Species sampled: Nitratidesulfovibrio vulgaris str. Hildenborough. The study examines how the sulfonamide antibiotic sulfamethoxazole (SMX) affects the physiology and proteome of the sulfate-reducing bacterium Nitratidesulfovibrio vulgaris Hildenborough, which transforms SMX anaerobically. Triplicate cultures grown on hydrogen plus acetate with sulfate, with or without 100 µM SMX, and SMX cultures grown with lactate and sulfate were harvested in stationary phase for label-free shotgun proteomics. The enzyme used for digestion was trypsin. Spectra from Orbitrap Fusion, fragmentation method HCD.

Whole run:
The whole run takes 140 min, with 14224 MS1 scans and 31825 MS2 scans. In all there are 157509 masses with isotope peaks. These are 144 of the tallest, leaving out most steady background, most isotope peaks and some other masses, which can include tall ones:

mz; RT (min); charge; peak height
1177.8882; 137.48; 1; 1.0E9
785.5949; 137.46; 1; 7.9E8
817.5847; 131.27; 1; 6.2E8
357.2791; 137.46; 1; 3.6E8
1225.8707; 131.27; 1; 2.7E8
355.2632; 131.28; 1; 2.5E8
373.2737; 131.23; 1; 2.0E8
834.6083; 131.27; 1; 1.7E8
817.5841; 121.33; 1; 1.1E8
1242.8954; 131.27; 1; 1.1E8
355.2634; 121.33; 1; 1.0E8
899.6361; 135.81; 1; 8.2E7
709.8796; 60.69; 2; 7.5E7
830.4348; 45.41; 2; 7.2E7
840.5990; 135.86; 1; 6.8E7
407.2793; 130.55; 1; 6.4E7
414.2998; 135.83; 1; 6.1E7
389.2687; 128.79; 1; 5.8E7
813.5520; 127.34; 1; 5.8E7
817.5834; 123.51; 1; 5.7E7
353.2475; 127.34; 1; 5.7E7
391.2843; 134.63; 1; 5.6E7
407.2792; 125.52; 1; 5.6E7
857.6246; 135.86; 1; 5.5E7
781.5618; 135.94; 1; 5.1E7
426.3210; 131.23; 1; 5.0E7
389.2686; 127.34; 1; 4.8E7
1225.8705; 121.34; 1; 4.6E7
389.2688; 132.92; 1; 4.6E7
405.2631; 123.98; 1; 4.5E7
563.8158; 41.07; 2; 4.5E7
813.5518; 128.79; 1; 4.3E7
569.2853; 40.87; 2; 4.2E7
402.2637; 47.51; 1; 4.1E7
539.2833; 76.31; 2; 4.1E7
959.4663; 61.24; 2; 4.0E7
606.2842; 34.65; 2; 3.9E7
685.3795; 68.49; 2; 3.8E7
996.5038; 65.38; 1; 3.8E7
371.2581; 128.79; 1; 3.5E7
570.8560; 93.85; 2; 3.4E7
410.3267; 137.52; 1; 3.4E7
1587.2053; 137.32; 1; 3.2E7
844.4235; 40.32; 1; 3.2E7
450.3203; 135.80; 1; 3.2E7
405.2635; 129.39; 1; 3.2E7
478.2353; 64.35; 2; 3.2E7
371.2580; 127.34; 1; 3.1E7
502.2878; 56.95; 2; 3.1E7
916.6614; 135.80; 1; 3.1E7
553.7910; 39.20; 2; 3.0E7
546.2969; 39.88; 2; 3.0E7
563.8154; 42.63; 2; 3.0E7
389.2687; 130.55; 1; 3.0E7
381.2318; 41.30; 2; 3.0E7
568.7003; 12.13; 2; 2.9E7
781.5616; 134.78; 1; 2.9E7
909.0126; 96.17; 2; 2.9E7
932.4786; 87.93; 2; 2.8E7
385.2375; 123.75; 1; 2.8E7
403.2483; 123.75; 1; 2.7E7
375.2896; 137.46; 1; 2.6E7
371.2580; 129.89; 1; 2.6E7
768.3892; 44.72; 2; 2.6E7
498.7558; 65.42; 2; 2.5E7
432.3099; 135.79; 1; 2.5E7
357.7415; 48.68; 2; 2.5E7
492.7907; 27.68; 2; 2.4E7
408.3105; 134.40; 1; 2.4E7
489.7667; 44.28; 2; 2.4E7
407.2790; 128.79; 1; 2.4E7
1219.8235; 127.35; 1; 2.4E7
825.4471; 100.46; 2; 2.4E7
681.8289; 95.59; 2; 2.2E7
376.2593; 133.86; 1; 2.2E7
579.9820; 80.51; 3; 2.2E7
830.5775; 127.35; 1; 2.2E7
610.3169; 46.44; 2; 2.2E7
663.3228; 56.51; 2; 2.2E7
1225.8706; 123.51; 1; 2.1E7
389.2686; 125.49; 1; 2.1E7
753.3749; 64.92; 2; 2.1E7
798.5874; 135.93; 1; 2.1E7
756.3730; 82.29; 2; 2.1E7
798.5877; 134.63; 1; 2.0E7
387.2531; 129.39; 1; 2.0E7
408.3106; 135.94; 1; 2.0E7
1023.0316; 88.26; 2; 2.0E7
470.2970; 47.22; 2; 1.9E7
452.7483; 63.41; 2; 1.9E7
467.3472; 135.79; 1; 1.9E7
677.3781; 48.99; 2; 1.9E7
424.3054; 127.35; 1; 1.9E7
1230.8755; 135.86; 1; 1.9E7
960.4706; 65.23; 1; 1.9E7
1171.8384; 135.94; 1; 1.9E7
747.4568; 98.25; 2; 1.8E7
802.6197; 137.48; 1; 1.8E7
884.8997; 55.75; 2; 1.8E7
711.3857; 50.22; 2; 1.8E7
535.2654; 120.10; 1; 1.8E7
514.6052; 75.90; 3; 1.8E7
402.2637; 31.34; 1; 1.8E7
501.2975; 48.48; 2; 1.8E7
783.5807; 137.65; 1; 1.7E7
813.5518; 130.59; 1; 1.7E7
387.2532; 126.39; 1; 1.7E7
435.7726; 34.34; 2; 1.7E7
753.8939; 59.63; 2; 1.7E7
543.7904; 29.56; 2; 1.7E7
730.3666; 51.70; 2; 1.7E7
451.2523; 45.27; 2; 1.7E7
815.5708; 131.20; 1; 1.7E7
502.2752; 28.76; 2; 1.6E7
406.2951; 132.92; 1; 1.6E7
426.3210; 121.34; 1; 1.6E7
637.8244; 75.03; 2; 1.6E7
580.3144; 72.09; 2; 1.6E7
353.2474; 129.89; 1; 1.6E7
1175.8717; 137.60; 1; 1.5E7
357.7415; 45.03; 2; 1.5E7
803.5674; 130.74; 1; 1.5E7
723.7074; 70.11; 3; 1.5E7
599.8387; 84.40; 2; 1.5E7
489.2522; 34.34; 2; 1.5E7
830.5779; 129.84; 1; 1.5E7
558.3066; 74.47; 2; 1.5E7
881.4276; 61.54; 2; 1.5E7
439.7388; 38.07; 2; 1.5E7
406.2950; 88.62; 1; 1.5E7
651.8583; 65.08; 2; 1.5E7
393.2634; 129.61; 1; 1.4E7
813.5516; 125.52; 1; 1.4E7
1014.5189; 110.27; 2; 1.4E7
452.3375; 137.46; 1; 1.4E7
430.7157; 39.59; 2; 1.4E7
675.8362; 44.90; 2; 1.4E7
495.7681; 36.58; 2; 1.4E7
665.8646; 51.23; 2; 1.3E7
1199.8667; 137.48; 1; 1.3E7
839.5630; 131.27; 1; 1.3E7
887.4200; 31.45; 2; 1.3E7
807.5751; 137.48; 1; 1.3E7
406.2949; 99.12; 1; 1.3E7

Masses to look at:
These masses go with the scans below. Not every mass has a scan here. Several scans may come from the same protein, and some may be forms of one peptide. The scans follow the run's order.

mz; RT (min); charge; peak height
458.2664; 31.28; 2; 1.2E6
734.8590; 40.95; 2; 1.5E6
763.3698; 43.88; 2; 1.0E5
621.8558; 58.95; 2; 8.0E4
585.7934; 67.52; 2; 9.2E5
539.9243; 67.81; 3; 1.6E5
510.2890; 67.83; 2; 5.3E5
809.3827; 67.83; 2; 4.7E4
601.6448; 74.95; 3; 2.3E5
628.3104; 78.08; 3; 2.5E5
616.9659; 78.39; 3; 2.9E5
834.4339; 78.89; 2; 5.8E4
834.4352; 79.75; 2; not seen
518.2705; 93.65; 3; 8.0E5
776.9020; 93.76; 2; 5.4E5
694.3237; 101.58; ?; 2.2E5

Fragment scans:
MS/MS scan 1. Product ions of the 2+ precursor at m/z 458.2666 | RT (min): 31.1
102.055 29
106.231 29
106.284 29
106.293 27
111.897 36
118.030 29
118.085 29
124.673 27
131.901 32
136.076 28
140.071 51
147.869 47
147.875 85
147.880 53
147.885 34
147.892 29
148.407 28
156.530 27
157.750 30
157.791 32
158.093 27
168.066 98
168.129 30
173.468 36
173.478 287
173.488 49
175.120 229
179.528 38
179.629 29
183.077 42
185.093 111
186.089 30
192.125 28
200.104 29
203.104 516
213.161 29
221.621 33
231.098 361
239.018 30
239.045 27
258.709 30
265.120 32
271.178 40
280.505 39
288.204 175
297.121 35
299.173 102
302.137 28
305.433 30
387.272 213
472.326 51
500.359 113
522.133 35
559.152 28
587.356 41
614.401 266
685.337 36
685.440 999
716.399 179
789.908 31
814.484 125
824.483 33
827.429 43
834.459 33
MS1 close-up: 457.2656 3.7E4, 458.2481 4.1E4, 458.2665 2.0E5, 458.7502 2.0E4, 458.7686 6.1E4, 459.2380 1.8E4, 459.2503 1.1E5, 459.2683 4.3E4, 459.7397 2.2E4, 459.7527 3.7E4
Call: TEANLVIR
Conf.: very strong, 99%
Source protein: Glutamine synthetase, type III (glnN, Q72CM5)
Peak annotations: 102.06 (imm E), 158.09 (y1-NH3), 175.12 (y1), 186.09 (int(AN)), 203.10 (a2), 213.16 (int(LV)), 231.10 (b2), 271.18 (y2-NH3), 288.20 (y2), 299.17 (int(ANL)), 302.14 (b3), 387.27 (y3), 500.36 (y4), 614.40 (y5), 685.44 (y6), 814.48 (y7)

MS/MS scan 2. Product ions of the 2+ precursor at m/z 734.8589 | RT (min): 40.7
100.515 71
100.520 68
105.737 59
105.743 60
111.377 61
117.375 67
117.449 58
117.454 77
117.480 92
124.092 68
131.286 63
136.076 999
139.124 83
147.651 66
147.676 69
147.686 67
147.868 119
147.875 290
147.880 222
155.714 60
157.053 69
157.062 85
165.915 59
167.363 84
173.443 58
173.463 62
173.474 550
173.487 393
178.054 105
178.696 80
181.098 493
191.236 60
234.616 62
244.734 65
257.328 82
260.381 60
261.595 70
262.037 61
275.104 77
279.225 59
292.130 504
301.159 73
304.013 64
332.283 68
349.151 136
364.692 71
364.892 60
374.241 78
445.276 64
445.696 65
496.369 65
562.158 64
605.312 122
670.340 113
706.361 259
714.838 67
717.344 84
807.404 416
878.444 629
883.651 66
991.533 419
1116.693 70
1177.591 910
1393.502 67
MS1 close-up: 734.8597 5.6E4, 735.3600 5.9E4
Call: YQGELATTC(cam)ANLK
Conf.: very strong, 99%
Source protein: Glutamine synthetase, type III (glnN, Q72CM5)
Peak annotations: 136.08 (imm Y), 275.10 (b2-NH3), 292.13 (b2), 349.15 (b3), 374.24 (y3), 445.28 (y4), 605.31 (y5), 706.36 (y6), 807.40 (y7), 878.44 (y8), 991.53 (y9), 1177.59 (y11)

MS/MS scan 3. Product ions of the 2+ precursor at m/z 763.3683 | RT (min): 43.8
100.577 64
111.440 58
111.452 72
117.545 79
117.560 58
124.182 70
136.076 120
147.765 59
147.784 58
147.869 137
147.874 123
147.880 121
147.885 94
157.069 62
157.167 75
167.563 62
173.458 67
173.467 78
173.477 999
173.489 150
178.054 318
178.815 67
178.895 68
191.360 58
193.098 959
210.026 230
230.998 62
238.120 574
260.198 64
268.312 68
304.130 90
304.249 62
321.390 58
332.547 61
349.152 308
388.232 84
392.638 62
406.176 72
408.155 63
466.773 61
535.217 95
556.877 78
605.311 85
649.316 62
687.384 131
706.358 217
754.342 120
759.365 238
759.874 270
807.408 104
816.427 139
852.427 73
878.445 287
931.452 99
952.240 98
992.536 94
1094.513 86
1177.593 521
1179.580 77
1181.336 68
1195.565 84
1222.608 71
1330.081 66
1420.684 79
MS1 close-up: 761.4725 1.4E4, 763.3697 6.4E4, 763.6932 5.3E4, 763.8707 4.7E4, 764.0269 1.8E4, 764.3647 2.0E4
Compared with scan 2, this peptide measures about 57.02 Da heavier. Recurring here: scan 2's y5, y6, y7, y8 and y11. Shifted by that mass: scan 2's b2 to 349.15, b3 to 406.18.
Call: (cam)-YQGELATTC(cam)ANLK
Conf.: moderate, 70%
Also possible: something else (very weak, 30%)
Source protein: Glutamine synthetase, type III (glnN, Q72CM5), if the peptide is right
Peak annotations: 136.08 (imm Y), 193.10 (a1), 260.20 (y2), 349.15 (b2), 406.18 (b3), 535.22 (b4), 605.31 (y5), 706.36 (y6), 807.41 (y7), 878.45 (y8), 1177.59 (y11)

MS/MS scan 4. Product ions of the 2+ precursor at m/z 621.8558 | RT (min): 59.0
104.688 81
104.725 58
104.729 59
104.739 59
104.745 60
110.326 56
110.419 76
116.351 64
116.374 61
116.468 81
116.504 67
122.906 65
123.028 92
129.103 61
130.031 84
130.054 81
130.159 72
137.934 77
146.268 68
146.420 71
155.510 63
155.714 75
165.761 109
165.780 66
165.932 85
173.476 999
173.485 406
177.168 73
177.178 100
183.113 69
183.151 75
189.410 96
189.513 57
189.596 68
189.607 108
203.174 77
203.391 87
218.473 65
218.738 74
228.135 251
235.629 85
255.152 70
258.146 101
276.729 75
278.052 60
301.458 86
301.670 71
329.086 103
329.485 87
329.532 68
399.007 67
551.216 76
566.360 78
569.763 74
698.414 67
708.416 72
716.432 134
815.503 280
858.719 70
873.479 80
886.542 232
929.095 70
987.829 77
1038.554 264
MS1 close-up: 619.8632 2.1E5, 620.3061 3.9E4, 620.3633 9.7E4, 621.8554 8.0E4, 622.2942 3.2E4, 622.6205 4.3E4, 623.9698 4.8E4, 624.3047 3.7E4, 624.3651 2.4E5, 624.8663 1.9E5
Call: LNEAVQSLLQK
Conf.: strong, 90%
Source protein: Glutamine synthetase, type III (glnN, Q72CM5)
Peak annotations: 129.10 (y1-H2O), 228.14 (b2), 258.15 (y2-NH3), 698.41 (y6-H2O), 716.43 (y6), 815.50 (y7), 886.54 (y8)

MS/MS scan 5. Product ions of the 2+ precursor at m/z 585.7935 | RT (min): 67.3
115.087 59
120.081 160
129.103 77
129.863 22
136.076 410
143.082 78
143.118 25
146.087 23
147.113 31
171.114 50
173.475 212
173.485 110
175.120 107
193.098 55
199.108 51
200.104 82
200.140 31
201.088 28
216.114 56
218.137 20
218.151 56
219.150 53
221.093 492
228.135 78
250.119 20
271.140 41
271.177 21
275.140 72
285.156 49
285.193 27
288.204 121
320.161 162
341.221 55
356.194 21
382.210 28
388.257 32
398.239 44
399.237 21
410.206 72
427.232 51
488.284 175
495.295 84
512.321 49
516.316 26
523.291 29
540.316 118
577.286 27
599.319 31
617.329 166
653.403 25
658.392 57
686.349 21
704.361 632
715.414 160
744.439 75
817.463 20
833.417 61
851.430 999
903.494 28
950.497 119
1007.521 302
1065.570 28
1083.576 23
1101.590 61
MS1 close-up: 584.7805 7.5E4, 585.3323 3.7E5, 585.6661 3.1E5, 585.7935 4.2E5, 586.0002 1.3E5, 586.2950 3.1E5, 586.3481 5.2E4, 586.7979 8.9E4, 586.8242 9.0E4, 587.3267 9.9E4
Call: YGVFSEAELR
Conf.: very strong, 99%
Source protein: Glutamine synthetase, type III (glnN, Q72CM5)
Peak annotations: 120.08 (imm F), 136.08 (imm Y), 175.12 (y1), 193.10 (a2), 201.09 (int(EA)), 221.09 (b2), 271.18 (y2-NH3), 288.20 (y2), 320.16 (b3), 399.24 (y3-H2O), 488.28 (y4), 577.29 (parent-NH3²⁺), 599.32 (y5-H2O), 617.33 (y5), 686.35 (y6-H2O), 704.36 (y6), 833.42 (y7-H2O), 851.43 (y7), 950.50 (y8), 1007.52 (y9)
Looks chimeric with: AAGLNIIPTSTGAAQAVAK (3+), giving 143.08 (b2), 147.11 (y1), 200.10 (b3), 218.15 (y2), 388.26 (y4), 427.23 (b5), 516.32 (y5), 540.32 (b6), 653.40 (b7), 658.39 (y7), 715.41 (y8), 903.49 (y10), 1101.59 (y12)

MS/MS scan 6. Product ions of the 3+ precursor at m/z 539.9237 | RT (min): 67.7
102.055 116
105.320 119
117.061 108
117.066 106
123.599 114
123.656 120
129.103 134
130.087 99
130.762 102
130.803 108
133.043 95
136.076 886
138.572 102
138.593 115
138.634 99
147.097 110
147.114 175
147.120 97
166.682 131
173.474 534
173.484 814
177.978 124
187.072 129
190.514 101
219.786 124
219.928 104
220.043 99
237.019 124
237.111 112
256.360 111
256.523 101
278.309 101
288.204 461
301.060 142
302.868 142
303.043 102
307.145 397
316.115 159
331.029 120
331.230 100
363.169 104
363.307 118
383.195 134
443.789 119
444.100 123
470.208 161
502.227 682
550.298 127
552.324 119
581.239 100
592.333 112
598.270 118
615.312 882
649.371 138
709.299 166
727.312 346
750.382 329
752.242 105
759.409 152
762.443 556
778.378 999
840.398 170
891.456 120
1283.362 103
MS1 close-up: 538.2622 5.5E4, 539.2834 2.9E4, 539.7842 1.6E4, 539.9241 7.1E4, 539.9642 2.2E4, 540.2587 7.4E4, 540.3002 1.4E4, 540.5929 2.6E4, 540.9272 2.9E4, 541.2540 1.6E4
Call: SREEIYLEQYC(cam)K
Conf.: very strong, 99%
Source protein: Glutamine synthetase, type III (glnN, Q72CM5)
Peak annotations: 102.06 (imm E), 129.10 (y1-H2O), 130.09 (y1-NH3), 133.04 (imm C(cam)), 136.08 (imm Y), 147.11 (y1), 307.15 (y2), 470.21 (y3), 502.23 (b4), 581.24 (y4-NH3), 598.27 (y4), 615.31 (b5), 709.30 (y5-H2O), 727.31 (y5), 750.38 (a6), 778.38 (b6), 840.40 (y6), 891.46 (b7)

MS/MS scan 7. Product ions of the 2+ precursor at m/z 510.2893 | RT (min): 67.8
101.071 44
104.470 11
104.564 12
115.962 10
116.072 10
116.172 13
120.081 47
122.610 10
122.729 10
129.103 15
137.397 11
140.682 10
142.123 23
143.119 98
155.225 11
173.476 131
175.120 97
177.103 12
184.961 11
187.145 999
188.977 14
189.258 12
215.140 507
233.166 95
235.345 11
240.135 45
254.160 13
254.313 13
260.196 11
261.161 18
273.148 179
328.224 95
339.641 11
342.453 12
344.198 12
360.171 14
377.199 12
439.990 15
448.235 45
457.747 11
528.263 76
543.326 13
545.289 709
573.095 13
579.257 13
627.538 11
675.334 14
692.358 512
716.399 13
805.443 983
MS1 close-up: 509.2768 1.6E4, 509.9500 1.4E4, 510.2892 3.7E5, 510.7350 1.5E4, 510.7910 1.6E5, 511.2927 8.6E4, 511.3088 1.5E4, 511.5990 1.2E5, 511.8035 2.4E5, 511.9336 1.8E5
Call: TIIFPAAMR
Conf.: very strong, 99%
Source protein: Glutamine synthetase, type III (glnN, Q72CM5)
Peak annotations: 120.08 (imm F), 175.12 (y1), 187.15 (a2), 215.14 (b2), 233.17 (int(IF-CO)), 240.14 (int(PAA)), 261.16 (int(IF)), 273.15 (y5²⁺), 328.22 (b3), 360.17 (y3-NH3), 377.20 (y3), 448.24 (y4), 528.26 (y5-NH3), 545.29 (y5), 675.33 (y6-NH3), 692.36 (y6), 805.44 (y7)

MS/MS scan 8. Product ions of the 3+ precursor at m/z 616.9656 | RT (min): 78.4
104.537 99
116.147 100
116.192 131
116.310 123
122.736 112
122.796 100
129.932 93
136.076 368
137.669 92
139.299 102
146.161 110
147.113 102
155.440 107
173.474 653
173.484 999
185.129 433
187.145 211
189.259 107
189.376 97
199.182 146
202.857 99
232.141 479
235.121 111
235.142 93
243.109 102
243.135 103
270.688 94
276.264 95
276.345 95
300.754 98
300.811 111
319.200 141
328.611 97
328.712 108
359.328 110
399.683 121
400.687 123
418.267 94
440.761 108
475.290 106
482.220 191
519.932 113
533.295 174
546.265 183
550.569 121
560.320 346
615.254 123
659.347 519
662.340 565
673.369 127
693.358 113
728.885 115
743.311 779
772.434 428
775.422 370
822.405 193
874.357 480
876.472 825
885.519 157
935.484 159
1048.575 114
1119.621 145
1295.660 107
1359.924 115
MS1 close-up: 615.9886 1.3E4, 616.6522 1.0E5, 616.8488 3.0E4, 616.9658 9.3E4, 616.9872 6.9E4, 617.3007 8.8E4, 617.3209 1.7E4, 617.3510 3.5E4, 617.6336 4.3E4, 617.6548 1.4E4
Call: AAGHDYQMVTLEDVTAK
Conf.: very strong, 99%
Source protein: Glutamine synthetase, type III (glnN, Q72CM5)
Peak annotations: 136.08 (imm Y), 147.11 (y1), 319.20 (y3), 418.27 (y4), 533.30 (y5), 615.25 (b6), 662.34 (y6), 743.31 (b7), 775.42 (y7), 874.36 (b8), 876.47 (y8)
Looks chimeric with: YPNQPEPHLILQADGR (3+), giving 232.14 (y2), 546.27 (y5), 659.35 (y6), 772.43 (y7), 885.52 (y8)

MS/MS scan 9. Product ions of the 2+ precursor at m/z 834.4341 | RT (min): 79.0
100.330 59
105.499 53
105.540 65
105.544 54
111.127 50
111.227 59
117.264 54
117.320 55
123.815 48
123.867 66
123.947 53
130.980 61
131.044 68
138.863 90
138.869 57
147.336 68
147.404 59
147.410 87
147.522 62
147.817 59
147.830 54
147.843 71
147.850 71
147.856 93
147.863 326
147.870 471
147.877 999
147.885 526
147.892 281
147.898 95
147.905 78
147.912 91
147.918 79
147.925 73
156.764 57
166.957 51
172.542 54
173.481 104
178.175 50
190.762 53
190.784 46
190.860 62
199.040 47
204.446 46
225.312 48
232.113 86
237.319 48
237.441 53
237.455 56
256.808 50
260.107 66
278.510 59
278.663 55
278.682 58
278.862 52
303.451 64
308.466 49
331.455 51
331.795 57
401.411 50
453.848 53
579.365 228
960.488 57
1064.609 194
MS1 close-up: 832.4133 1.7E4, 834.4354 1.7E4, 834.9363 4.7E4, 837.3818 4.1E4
Call: C(cam)VMNVGVDTLPPLPR
Conf.: weak, 60%
Also possible: something else (weak, 40%)
Source protein: Glutamine synthetase, type III (glnN, Q72CM5), if the peptide is right
Peak annotations: 232.11 (a2), 260.11 (b2), 579.37 (y5), 1064.61 (y10)

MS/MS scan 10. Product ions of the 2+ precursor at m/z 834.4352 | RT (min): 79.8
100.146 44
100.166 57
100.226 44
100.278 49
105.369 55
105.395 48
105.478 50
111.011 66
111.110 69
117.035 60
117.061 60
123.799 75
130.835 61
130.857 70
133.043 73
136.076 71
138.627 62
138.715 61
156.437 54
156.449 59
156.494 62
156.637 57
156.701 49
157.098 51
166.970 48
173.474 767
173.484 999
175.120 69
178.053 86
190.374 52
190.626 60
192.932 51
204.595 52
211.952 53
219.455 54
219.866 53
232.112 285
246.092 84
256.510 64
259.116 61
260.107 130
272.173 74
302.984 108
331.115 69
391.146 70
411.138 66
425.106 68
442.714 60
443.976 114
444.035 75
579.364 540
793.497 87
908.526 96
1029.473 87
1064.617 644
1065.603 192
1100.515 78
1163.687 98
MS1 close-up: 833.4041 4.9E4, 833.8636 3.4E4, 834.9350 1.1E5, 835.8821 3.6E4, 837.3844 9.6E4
Call: C(cam)VMNVGVDTLPPLPR
Conf.: very strong, 99%
Source protein: Glutamine synthetase, type III (glnN, Q72CM5)
Peak annotations: 133.04 (a1), 175.12 (y1), 232.11 (a2), 260.11 (b2), 272.17 (y2), 391.15 (b3), 579.36 (y5), 793.50 (y7), 908.53 (y8), 1064.62 (y10), 1163.69 (y11)

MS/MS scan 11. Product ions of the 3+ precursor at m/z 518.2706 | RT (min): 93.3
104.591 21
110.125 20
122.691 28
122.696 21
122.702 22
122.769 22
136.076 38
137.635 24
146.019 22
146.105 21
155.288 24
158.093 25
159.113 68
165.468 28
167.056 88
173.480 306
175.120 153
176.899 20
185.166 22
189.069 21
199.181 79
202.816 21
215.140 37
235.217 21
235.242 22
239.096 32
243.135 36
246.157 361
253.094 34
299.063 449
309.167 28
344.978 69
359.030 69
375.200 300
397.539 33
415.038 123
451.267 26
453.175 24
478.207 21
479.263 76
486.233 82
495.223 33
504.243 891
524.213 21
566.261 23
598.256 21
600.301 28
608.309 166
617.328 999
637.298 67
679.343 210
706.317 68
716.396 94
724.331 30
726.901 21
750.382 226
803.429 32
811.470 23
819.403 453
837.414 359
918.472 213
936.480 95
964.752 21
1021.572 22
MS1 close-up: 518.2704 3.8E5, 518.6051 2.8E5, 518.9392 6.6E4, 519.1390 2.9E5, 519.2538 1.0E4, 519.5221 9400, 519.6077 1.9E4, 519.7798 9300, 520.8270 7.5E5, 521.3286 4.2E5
Call: LLDHEAASVLEEAR
Conf.: very strong, 99%
Source protein: Glutamine synthetase, type III (glnN, Q72CM5)
Peak annotations: 158.09 (y1-NH3), 175.12 (y1), 199.18 (a2), 215.14 (int(LE-CO)), 243.14 (int(LE)), 246.16 (y2), 253.09 (int(DH)), 309.17 (y5²⁺), 375.20 (y3), 451.27 (a4), 453.18 (int(DHEA)), 479.26 (b4), 486.23 (y4-H2O), 495.22 (int(LDHE)), 504.24 (y4), 600.30 (y5-NH3), 608.31 (b5), 617.33 (y5), 679.34 (b6), 716.40 (y6), 750.38 (b7), 803.43 (y7), 819.40 (b8-H2O), 837.41 (b8), 918.47 (b9-H2O), 936.48 (b9)

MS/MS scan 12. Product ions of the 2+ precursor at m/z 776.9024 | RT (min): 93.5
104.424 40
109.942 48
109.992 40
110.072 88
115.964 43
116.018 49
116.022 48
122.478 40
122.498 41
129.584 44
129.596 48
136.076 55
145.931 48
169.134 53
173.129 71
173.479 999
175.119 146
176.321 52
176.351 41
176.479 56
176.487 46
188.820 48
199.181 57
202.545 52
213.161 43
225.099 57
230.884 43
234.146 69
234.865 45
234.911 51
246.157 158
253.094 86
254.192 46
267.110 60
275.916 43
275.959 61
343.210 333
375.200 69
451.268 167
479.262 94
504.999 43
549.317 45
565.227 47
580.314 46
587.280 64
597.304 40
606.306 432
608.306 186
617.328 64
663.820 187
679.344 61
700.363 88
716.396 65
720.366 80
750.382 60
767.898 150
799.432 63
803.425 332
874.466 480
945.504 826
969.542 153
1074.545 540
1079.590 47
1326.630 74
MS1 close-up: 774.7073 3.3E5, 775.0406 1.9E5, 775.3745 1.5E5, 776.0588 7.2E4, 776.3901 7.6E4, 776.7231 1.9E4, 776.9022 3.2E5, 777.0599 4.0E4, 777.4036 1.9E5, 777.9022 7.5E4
The same neutral mass as scan 11, in a different charge state and at about the same time. Recurring here: that scan's b6, b7, y1, y2, y3, y5, y6 and y7.
Call: LLDHEAASVLEEAR
Conf.: very strong, 99%
Source protein: Glutamine synthetase, type III (glnN, Q72CM5)
Peak annotations: 110.07 (imm H), 175.12 (y1), 199.18 (a2), 213.16 (int(VL)), 225.10 (int(DH-CO)), 246.16 (y2), 253.09 (int(DH)), 267.11 (int(HE)), 375.20 (y3), 451.27 (a4), 479.26 (b4), 580.31 (a5), 597.30 (y11-H2O²⁺), 606.31 (y11²⁺), 608.31 (b5), 617.33 (y5), 663.82 (y12²⁺), 679.34 (b6), 716.40 (y6), 720.37 (y13²⁺), 750.38 (b7), 767.90 (parent-H2O²⁺), 803.43 (y7), 874.47 (y8), 945.50 (y9), 1074.55 (y10), 1326.63 (y12)
Looks chimeric with: TDQGYEPLDAPVAGLVLEDPAR (3+), giving 343.21 (y3), 565.23 (b5), 587.28 (y5), 700.36 (y6), 799.43 (y7), 969.54 (y9)

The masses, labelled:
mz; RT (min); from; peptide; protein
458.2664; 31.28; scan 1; TEANLVIR; glnN
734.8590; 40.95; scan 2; YQGELATTC(cam)ANLK; glnN
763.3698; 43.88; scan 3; (cam)-YQGELATTC(cam)ANLK (uncertain); glnN, if the peptide is right
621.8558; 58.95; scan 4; LNEAVQSLLQK; glnN
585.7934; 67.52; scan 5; YGVFSEAELR; glnN
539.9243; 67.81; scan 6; SREEIYLEQYC(cam)K; glnN
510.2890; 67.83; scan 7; TIIFPAAMR; glnN
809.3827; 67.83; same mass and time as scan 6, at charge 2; SREEIYLEQYC(cam)K; glnN
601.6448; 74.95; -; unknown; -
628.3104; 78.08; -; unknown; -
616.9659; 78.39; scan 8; AAGHDYQMVTLEDVTAK; glnN
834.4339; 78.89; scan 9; C(cam)VMNVGVDTLPPLPR (uncertain); glnN, if the peptide is right
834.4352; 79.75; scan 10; C(cam)VMNVGVDTLPPLPR; glnN
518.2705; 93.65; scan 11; LLDHEAASVLEEAR; glnN
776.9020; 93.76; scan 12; LLDHEAASVLEEAR; glnN
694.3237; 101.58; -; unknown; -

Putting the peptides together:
- Scans 1, 2, 4, 5, 6, 7, 8, 10, 11 and 12: 9 peptides of Glutamine synthetase, type III (glnN, Q72CM5). These scans cover residues 445-459, 521-531, 584-605, 609-616, 620-658 and 672-685 of its 726 residues. Scans 3 and 9 may belong here too.